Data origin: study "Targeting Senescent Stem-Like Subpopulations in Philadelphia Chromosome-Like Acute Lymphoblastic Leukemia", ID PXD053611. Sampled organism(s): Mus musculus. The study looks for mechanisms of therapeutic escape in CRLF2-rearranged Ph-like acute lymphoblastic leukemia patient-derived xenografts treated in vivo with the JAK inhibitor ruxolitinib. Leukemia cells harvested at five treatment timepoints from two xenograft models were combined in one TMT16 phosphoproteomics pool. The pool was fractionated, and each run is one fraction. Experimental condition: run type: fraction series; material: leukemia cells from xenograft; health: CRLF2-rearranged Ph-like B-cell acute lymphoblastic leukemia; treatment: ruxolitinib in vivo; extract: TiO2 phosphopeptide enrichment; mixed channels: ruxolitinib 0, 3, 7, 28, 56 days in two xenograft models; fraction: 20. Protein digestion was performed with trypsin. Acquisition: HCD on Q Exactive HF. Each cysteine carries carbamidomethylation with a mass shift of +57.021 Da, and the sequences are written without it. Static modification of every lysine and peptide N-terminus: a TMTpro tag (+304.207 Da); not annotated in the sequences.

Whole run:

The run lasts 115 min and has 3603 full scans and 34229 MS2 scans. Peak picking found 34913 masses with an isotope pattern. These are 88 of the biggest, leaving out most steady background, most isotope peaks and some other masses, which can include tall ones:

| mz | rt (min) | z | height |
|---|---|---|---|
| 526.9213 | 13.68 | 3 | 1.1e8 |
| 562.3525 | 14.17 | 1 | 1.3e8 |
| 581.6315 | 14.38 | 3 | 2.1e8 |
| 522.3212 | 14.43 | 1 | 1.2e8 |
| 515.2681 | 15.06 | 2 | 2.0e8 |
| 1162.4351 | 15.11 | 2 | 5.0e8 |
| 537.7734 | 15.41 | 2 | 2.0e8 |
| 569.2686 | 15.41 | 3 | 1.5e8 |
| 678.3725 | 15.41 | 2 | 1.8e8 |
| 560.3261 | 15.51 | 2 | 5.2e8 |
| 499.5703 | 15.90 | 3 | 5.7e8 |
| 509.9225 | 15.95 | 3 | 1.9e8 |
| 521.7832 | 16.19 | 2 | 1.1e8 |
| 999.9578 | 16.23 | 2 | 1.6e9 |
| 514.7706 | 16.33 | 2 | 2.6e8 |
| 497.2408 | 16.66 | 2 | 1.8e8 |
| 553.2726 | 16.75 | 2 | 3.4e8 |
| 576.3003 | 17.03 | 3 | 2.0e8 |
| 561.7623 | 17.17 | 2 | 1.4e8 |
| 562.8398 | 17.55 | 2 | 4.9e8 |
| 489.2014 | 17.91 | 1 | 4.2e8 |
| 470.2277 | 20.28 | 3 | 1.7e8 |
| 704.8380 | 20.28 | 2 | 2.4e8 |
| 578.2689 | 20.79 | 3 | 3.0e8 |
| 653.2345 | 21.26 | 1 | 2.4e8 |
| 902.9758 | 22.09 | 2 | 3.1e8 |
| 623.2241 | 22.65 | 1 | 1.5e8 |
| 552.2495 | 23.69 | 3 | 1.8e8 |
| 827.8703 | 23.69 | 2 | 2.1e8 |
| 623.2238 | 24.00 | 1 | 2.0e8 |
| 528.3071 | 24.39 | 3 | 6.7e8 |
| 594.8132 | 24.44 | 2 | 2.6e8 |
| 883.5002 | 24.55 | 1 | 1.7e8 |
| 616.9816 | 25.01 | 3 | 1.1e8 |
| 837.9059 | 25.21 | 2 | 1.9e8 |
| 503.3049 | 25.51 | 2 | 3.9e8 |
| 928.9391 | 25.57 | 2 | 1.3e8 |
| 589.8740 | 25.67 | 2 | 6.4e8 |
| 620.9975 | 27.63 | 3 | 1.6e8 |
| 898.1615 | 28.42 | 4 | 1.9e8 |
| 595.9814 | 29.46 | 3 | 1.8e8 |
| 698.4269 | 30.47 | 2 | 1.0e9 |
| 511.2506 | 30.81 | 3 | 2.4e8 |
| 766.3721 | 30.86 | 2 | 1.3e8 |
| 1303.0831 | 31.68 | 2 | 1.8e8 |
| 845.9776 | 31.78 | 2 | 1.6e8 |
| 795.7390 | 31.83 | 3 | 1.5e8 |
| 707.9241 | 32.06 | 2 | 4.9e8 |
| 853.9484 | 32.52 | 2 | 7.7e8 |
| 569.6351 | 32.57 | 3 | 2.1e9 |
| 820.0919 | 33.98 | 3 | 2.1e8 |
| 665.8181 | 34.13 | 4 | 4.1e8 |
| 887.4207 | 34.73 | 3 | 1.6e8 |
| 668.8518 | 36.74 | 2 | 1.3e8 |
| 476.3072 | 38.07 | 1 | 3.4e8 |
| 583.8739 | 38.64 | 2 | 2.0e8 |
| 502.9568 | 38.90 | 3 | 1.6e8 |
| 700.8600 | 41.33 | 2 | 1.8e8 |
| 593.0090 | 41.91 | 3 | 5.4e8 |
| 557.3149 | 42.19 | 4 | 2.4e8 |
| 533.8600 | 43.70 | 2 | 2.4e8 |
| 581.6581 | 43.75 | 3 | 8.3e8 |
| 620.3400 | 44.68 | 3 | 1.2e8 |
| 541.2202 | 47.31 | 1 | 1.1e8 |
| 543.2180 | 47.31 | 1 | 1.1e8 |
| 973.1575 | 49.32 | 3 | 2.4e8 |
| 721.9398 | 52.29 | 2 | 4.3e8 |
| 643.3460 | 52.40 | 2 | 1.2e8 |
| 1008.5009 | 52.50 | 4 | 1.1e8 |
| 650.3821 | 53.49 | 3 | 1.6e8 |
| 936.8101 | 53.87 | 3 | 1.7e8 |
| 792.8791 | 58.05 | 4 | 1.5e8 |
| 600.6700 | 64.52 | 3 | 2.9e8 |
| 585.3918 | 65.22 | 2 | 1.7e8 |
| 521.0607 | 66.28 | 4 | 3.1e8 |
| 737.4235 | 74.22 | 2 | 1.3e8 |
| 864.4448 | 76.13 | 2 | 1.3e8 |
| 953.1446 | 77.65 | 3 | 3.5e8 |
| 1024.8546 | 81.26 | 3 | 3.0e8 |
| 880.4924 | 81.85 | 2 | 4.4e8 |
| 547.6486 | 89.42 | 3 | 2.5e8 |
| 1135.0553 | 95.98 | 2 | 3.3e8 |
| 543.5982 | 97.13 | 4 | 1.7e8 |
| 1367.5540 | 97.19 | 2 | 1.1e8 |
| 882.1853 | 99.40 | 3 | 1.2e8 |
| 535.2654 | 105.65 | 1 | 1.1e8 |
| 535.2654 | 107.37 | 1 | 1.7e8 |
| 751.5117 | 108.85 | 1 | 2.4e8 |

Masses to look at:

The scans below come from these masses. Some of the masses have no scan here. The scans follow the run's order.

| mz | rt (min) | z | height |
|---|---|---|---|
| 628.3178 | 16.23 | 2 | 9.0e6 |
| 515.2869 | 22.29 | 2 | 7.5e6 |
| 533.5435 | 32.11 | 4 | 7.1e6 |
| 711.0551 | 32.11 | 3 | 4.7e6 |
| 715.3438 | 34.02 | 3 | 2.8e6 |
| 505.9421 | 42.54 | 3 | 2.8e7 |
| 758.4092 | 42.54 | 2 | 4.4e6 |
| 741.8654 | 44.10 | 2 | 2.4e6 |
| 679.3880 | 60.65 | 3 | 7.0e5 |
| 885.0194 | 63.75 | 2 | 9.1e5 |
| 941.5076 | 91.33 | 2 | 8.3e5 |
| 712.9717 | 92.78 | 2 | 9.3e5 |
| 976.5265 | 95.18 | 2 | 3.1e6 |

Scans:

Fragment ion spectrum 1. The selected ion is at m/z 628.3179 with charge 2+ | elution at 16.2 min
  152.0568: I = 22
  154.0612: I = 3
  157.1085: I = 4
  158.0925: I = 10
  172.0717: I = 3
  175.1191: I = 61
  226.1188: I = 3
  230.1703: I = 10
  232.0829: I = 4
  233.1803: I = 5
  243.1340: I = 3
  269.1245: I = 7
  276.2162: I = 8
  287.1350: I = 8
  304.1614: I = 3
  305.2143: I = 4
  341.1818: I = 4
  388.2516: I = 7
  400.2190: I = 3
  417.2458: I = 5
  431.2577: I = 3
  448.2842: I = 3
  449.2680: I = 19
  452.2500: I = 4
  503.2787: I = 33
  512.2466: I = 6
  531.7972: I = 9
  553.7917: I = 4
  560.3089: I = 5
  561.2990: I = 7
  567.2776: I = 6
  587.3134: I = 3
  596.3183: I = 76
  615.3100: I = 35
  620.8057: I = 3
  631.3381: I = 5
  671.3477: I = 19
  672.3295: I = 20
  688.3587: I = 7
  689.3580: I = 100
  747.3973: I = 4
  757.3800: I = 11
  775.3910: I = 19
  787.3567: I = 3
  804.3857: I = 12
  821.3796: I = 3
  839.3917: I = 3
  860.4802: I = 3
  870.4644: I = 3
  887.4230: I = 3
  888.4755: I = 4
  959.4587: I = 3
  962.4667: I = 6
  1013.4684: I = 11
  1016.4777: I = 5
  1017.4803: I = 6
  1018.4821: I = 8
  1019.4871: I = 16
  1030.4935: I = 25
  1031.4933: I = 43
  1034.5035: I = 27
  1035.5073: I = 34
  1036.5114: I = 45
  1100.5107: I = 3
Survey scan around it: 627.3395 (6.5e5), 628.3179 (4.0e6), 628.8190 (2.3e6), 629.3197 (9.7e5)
Candidate: M(+15.99)DQGSIER (99%)
What each peak is:
157.1085,y1-H2O
158.0925,y1-NH3
175.1191,y1
287.1350,y2-NH3
304.1614,y2
305.2143,tag ion
400.2190,y3-NH3
417.2458,y3
452.2500,b1
503.2787,b2-CH4SO
561.2990,y5
567.2776,b2
596.3183,prec-CH4SO^2+
631.3381,b3-CH4SO
671.3477,y6-H2O
672.3295,y6-NH3
688.3587,b4-CH4SO
689.3580,y6
775.3910,b5-CH4SO
787.3567,y7-NH3
804.3857,y7
821.3796,b5-H2O
839.3917,b5
888.4755,b6-CH4SO

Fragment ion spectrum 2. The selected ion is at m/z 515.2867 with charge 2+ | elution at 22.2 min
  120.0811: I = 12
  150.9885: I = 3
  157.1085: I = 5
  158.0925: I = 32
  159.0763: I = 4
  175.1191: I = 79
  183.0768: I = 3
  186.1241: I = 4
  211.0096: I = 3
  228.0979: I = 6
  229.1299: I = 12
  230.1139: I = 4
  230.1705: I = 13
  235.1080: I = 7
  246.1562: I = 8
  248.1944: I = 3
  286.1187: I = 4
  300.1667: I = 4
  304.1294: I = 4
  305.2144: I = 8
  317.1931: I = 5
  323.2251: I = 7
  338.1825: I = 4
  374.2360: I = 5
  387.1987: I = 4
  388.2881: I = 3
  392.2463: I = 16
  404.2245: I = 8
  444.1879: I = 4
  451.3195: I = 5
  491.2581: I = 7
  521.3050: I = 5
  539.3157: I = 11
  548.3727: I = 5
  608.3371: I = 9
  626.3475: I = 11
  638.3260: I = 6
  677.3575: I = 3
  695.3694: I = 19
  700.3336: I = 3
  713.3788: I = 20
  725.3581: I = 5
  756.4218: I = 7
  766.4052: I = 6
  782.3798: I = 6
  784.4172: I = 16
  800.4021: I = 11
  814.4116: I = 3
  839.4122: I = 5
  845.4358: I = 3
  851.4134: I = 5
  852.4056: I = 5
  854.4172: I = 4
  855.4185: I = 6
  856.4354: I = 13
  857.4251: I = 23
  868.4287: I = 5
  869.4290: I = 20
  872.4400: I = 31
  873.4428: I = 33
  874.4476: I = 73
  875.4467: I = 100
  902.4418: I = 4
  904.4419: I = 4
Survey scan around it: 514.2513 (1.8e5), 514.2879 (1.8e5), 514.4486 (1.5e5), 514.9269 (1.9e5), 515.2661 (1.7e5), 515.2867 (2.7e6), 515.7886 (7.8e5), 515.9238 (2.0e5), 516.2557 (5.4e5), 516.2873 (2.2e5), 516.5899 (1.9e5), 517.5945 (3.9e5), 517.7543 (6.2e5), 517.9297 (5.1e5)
Candidate: SFSSAAR (99%)
What each peak is:
120.0811,F immonium
157.1085,y1-H2O
158.0925,y1-NH3
175.1191,y1
229.1299,y2-NH3
230.1139,int SAA
246.1562,y2
300.1667,y3-NH3
305.2144,tag ion
317.1931,y3
387.1987,y4-NH3
392.2463,b1
404.2245,y4
491.2581,y5
521.3050,b2-H2O
539.3157,b2
608.3371,b3-H2O
626.3475,b3
638.3260,y6
695.3694,b4-H2O
713.3788,b4
756.4218,a5
766.4052,b5-H2O
784.4172,b5

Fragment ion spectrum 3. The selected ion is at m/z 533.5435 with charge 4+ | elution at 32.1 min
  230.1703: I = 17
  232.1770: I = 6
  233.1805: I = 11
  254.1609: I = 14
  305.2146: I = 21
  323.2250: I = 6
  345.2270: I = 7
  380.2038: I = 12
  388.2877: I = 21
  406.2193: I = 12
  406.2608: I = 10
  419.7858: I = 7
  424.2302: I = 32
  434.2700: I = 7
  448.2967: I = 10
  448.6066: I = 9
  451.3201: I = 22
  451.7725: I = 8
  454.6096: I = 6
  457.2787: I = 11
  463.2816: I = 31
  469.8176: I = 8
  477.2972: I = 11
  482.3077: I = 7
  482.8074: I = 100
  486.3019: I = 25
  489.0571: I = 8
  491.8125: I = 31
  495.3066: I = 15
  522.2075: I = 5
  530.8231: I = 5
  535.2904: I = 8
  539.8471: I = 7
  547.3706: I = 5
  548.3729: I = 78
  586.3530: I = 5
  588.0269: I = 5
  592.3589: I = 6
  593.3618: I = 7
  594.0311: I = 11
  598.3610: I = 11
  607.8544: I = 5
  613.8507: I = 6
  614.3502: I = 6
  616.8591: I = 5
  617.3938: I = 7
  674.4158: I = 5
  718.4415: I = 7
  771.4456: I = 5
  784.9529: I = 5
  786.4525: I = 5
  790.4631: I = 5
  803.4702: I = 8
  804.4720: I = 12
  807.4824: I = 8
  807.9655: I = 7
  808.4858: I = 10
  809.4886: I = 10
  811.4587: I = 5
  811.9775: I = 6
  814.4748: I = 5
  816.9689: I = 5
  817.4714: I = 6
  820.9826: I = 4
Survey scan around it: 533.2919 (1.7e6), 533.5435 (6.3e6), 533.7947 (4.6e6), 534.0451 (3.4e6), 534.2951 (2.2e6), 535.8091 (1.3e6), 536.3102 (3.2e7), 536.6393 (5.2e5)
Candidate: TKGS(+79.97)PRTS(+79.97)PK (90%); or TKGS(+79.97)PRT(+79.97)SPK (10%)
The site of the modification is ambiguous.
What each peak is (best match):
305.2146,tag ion
406.2608,b1
419.7858,b2^2+
448.2967,b3^2+
451.3201,y1
482.8074,b4-H3PO4^2+
486.3019,y6-H3PO4^2+
522.2075,int S(+79.97)PRT
535.2904,y6^2+
548.3729,y2
617.3938,y3-H3PO4
718.4415,y4-H3PO4

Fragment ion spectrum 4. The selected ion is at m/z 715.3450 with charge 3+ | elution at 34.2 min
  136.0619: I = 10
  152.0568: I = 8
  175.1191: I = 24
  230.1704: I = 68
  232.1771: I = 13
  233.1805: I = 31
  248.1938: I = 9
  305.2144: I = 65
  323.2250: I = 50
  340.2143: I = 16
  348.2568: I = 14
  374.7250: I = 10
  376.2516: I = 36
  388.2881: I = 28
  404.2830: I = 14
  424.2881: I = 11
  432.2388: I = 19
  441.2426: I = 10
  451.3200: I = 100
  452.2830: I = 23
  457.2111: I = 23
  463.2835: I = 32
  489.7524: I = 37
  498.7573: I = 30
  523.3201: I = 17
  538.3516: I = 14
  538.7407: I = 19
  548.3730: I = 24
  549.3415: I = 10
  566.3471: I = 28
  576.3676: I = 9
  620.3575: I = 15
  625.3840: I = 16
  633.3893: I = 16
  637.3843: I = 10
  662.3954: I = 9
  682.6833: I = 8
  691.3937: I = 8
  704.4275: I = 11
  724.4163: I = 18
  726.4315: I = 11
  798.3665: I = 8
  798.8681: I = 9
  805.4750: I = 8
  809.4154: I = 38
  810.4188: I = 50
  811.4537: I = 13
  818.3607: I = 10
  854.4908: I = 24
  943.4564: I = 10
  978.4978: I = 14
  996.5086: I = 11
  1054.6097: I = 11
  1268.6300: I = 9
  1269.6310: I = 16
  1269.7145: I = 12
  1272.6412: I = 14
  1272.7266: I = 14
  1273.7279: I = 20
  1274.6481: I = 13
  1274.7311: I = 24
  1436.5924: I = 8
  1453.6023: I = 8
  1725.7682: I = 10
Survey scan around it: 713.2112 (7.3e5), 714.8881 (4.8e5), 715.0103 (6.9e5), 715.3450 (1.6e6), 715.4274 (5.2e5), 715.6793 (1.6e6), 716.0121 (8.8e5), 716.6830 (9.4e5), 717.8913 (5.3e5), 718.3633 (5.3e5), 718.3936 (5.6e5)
Candidate: FARS(+79.97)DDEQSSADK (99%)
What each peak is:
305.2144,tag ion
340.2143,b3^2+
374.7250,b4-H3PO4^2+
424.2881,a1
432.2388,b5-H3PO4^2+
451.3200,y1
452.2830,b1
489.7524,b6-H3PO4^2+
523.3201,b2
538.7407,b6^2+
566.3471,y2
620.3575,y3-NH3
637.3843,y3
662.3954,b3-NH3
682.6833,prec-H3PO4^3+
724.4163,y4
798.3665,b12-H3PO4^2+
798.8681,b12-H3PO4^2+ isotope
811.4537,y5
978.4978,b6-H3PO4

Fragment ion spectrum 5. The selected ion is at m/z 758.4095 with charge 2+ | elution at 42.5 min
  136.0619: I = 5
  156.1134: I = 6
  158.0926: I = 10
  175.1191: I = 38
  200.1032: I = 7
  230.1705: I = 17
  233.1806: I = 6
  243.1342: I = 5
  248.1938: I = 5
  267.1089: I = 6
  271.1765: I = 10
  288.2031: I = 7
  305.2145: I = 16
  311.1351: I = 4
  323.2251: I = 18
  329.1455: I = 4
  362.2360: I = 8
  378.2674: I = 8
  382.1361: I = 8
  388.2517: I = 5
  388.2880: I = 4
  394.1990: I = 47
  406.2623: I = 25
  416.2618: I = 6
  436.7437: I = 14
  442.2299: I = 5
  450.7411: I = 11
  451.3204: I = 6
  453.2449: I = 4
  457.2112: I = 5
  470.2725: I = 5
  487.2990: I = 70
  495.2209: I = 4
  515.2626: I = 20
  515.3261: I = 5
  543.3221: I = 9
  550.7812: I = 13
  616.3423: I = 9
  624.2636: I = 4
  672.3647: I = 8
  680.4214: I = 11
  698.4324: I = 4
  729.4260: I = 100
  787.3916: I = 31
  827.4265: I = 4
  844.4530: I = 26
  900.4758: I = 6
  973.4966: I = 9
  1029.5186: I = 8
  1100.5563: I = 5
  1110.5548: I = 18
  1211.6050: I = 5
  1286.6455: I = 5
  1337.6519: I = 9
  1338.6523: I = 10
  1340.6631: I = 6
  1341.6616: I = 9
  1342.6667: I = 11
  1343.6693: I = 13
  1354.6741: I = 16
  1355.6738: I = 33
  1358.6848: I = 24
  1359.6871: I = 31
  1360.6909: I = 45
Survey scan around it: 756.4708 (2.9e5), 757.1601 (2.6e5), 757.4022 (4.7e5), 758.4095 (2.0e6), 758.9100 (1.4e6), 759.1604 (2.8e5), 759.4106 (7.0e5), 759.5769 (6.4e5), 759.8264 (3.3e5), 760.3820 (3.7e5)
Candidate: THEDIEAQIR (99%)
What each peak is:
158.0926,y1-NH3
175.1191,y1
200.1032,int AQ
243.1342,int IE
267.1089,int HE
271.1765,y2-NH3
288.2031,y2
305.2145,tag ion
311.1351,int EAQ-H2O
329.1455,int EAQ
378.2674,a1
382.1361,int HED
406.2623,b1
416.2618,y3
442.2299,int IEAQ
450.7411,b5^2+
470.2725,y4-NH3
487.2990,y4
495.2209,int HEDI
515.2626,b6^2+
515.3261,a2
543.3221,b2
550.7812,b7^2+
616.3423,y5
672.3647,b3
729.4260,y6
787.3916,b4
827.4265,y7-NH3
844.4530,y7
900.4758,b5
973.4966,y8
1029.5186,b6
1100.5563,b7
1110.5548,y9

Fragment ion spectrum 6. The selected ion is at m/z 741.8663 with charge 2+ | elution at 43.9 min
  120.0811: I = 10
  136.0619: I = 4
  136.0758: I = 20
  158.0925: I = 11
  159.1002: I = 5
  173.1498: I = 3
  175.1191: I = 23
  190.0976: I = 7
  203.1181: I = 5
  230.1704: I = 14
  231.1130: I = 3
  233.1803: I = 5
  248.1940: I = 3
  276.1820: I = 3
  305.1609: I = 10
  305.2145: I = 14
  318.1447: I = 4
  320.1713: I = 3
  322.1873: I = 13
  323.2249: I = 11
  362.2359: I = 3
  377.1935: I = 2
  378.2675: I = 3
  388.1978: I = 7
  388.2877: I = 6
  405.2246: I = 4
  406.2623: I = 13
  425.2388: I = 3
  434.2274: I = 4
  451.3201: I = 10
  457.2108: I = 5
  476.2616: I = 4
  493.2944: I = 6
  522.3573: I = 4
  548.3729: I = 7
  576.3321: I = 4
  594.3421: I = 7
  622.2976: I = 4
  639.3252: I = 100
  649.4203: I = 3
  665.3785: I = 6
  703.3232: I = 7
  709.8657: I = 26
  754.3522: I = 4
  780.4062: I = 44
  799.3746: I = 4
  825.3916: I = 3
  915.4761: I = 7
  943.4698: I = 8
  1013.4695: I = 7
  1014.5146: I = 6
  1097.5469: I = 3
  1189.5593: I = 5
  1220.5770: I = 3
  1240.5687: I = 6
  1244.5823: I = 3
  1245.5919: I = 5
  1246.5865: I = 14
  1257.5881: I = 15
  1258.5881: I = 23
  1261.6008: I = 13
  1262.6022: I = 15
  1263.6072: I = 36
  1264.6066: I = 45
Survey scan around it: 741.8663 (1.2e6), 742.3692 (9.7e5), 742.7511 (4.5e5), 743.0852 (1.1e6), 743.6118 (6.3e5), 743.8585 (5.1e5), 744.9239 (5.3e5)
Candidate: TSTADYAM(+15.99)FR (99%)
What each peak is:
120.0811,F immonium
136.0758,Y immonium
158.0925,y1-NH3
175.1191,y1
305.1609,y2-NH3
305.2145,tag ion
322.1873,y2
378.2675,a1
405.2246,y3-CH4SO
406.2623,b1
476.2616,y4-CH4SO
493.2944,b2
576.3321,b3-H2O
594.3421,b3
639.3252,y5-CH4SO
665.3785,b4
703.3232,y5
709.8657,prec-CH4SO^2+
754.3522,y6-CH4SO
780.4062,b5
825.3916,y7-CH4SO
915.4761,a6
943.4698,b6
1013.4695,y9-CH4SO
1014.5146,b7
1097.5469,b8-CH4SO

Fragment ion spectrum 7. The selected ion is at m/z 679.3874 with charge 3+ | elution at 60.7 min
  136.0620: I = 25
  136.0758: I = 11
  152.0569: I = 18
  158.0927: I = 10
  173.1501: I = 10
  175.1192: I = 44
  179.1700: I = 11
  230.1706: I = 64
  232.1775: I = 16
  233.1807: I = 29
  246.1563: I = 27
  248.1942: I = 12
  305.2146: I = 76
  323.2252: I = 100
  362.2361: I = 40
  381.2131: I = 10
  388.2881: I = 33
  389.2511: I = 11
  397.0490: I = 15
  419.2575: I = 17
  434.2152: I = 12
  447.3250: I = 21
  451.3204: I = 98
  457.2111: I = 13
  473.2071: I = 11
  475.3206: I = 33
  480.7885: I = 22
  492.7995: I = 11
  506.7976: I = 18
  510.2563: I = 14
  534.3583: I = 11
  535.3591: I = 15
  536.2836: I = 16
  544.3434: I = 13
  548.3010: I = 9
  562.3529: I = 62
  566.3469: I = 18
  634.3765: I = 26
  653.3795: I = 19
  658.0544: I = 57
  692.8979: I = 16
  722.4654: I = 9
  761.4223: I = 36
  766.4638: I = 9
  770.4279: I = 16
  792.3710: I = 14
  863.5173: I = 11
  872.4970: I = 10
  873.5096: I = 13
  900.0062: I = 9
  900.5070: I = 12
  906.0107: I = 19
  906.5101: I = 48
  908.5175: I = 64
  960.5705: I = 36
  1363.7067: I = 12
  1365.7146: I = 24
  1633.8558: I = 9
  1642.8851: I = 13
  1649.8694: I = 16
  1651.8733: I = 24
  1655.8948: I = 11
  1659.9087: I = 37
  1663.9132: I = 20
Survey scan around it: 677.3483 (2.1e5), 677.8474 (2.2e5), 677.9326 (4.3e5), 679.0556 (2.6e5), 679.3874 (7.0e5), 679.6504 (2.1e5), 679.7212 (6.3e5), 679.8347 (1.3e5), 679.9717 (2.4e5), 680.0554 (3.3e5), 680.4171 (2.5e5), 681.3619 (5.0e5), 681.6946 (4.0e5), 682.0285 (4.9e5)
Candidate: GISPM(+15.99)NRPPLSDK (99%)
What each peak is:
305.2146,tag ion
362.2361,b1
447.3250,a2
451.3204,y1
475.3206,b2
480.7885,y6^2+
510.2563,int PPLSD
534.3583,a3
544.3434,b3-H2O
562.3529,b3
566.3469,y2
653.3795,y3
658.0544,prec-CH4SO^3+
766.4638,y4
863.5173,y5
960.5705,y6

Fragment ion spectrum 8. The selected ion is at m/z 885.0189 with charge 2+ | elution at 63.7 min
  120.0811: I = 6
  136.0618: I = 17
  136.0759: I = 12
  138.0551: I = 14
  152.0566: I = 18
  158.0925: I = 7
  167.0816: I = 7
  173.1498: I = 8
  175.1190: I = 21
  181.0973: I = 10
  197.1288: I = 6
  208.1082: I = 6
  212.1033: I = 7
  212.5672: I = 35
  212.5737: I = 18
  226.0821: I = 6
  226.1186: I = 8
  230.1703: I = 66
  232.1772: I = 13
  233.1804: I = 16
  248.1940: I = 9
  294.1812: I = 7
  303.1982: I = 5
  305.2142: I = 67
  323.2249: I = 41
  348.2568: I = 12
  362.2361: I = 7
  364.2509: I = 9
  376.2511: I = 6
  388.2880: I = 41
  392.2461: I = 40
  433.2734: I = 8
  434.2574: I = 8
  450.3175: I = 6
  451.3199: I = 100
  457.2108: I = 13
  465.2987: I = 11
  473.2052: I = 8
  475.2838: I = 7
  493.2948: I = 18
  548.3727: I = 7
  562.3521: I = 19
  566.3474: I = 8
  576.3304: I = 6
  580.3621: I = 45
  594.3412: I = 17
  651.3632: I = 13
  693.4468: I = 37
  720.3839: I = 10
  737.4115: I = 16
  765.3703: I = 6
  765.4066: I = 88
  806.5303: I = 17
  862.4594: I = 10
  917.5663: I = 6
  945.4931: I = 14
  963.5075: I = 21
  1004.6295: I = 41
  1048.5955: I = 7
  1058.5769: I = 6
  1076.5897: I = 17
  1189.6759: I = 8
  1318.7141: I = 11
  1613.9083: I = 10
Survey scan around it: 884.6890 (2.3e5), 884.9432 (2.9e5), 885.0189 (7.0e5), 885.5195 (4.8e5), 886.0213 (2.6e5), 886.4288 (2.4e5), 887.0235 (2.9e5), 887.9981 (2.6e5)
Candidate: STTGNPTLLEK (99%)
What each peak is:
212.1033,int NP
305.2142,tag ion
364.2509,a1
392.2461,b1
451.3199,y1
465.2987,a2
475.2838,b2-H2O
493.2948,b2
562.3521,y2-H2O
566.3474,a3
576.3304,b3-H2O
580.3621,y2
594.3412,b3
651.3632,b4
693.4468,y3
737.4115,a5
765.4066,b5
806.5303,y4
862.4594,b6
945.4931,b7-H2O
963.5075,b7
1004.6295,y6
1048.5955,a8
1058.5769,b8-H2O
1076.5897,b8
1189.6759,b9
1318.7141,b10

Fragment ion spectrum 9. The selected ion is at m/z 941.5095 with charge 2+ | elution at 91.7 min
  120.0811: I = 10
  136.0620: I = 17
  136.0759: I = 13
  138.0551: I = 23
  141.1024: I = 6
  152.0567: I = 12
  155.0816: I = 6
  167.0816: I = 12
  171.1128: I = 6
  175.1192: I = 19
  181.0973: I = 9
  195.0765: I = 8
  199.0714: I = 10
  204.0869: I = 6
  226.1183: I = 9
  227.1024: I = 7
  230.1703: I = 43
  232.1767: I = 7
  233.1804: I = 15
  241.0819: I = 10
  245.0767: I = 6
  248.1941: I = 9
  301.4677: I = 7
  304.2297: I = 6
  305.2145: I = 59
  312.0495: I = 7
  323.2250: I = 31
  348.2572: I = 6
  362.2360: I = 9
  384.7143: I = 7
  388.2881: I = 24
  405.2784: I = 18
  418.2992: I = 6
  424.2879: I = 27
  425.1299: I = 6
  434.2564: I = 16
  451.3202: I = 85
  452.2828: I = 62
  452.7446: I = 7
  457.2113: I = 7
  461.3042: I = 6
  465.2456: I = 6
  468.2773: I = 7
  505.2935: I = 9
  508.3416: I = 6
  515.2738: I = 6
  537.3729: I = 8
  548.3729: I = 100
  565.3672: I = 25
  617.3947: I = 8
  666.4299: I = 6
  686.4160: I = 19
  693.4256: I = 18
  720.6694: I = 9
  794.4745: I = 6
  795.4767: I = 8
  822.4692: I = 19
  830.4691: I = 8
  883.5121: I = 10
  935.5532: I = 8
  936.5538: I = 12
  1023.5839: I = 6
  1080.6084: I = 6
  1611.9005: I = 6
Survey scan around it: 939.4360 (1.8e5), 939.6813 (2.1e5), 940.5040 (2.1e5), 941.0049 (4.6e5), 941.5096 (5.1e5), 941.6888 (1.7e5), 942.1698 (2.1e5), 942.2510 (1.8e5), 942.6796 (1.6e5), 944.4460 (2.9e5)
Candidate: FIQELSGSS(+79.97)PK at M+1 (70%); or FIQELS(+79.97)GSSPK at M+1 (10%)
The site of the modification is ambiguous.
What each peak is (best match):
120.0811,F immonium
305.2145,tag ion
424.2879,a1
451.3202,y1
452.2828,b1
537.3729,a2
548.3729,y2
565.3672,b2
617.3947,y3-H3PO4
693.4256,b3
794.4745,a4
795.4767,a4 isotope
822.4692,b4
935.5532,b5
936.5538,b5 isotope

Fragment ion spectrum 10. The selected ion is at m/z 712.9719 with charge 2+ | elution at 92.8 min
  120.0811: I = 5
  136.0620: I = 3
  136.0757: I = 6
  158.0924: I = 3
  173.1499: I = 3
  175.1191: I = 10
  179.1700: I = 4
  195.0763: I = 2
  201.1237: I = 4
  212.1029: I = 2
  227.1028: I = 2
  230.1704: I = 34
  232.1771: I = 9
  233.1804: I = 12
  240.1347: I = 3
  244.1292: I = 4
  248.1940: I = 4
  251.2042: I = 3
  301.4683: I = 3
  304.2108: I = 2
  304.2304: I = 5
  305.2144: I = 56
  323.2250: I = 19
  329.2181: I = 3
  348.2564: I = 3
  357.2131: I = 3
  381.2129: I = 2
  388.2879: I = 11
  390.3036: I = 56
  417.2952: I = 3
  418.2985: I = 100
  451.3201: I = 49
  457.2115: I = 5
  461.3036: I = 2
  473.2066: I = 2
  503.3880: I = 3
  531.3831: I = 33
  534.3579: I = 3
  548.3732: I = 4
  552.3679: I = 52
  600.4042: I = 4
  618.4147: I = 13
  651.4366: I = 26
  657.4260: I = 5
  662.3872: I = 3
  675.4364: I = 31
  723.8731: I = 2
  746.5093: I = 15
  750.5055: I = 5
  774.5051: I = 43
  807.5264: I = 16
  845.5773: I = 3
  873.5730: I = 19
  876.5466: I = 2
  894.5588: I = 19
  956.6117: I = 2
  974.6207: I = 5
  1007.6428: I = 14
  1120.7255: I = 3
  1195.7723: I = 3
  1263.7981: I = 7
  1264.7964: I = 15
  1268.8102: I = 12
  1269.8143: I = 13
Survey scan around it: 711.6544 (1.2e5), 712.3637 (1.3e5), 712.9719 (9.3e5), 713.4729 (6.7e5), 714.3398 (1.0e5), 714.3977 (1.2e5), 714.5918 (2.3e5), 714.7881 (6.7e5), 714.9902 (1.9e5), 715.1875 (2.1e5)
Candidate: ILSGVVTK (99%)
What each peak is:
201.1237,int LS
244.1292,int SGV
305.2144,tag ion
357.2131,int LSGV
390.3036,a1
418.2985,b1
451.3201,y1
503.3880,a2
531.3831,b2
534.3579,y2-H2O
552.3679,y2
600.4042,b3-H2O
618.4147,b3
651.4366,y3
657.4260,b4-H2O
675.4364,b4
746.5093,a5
750.5055,y4
774.5051,b5
807.5264,y5
845.5773,a6
873.5730,b6
876.5466,y6-H2O
894.5588,y6
956.6117,b7-H2O
974.6207,b7
1007.6428,y7

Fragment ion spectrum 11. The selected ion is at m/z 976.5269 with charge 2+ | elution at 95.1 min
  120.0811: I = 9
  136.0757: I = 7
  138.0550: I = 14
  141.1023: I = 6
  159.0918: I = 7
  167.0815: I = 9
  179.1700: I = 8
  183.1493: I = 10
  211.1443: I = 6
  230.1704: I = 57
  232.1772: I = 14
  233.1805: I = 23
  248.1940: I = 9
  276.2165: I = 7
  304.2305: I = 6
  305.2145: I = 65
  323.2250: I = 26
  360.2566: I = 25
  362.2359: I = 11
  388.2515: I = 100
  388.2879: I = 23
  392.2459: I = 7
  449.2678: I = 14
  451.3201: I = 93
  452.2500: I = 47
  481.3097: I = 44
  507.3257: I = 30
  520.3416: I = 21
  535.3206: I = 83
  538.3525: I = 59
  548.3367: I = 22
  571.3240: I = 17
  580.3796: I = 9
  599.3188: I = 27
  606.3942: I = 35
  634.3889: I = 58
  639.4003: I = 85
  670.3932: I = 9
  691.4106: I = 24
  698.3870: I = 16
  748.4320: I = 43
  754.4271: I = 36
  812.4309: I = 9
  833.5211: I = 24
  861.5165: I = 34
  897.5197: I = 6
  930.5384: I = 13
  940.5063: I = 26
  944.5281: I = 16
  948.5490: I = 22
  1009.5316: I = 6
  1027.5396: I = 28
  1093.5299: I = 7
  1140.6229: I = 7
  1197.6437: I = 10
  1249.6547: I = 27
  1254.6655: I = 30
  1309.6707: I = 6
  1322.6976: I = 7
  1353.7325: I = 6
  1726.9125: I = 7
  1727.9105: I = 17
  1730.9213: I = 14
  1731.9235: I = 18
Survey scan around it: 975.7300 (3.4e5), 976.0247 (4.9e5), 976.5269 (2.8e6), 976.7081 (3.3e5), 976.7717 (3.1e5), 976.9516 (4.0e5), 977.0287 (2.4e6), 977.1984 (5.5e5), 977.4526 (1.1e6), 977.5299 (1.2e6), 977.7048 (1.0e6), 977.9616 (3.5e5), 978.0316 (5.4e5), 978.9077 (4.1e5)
Candidate: M(+15.99)FVGGLSWDTSK (99%)
What each peak is:
120.0811,F immonium
159.0918,W immonium
305.2145,tag ion
451.3201,y1
452.2500,b1
520.3416,y2-H2O
535.3206,b2-CH4SO
538.3525,y2
571.3240,a2
599.3188,b2
634.3889,b3-CH4SO
639.4003,y3
670.3932,a3
691.4106,b4-CH4SO
698.3870,b3
748.4320,b5-CH4SO
754.4271,y4
812.4309,b5
861.5165,b6-CH4SO
940.5063,y5
944.5281,prec-CH4SO^2+
948.5490,b7-CH4SO
1009.5316,y6-H2O
1027.5396,y6
1140.6229,y7
1197.6437,y8
1249.6547,b9-CH4SO
1254.6655,y9
1353.7325,y10

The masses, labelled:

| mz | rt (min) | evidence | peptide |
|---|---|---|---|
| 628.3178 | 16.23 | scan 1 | M(+15.99)DQGSIER |
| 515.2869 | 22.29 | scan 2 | SFSSAAR |
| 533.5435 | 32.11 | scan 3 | TKGS(+79.97)PRTS(+79.97)PK (site uncertain) |
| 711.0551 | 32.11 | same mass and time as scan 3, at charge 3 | TKGS(+79.97)PRTS(+79.97)PK (site uncertain) |
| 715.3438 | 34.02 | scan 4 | FARS(+79.97)DDEQSSADK |
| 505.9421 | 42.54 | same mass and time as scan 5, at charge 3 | THEDIEAQIR |
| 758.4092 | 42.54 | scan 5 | THEDIEAQIR |
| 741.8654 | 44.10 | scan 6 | TSTADYAM(+15.99)FR |
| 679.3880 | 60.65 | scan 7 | GISPM(+15.99)NRPPLSDK |
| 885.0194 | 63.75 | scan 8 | STTGNPTLLEK |
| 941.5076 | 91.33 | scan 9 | FIQELSGSS(+79.97)PK at M+1 (uncertain) |
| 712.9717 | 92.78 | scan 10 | ILSGVVTK |
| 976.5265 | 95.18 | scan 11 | M(+15.99)FVGGLSWDTSK |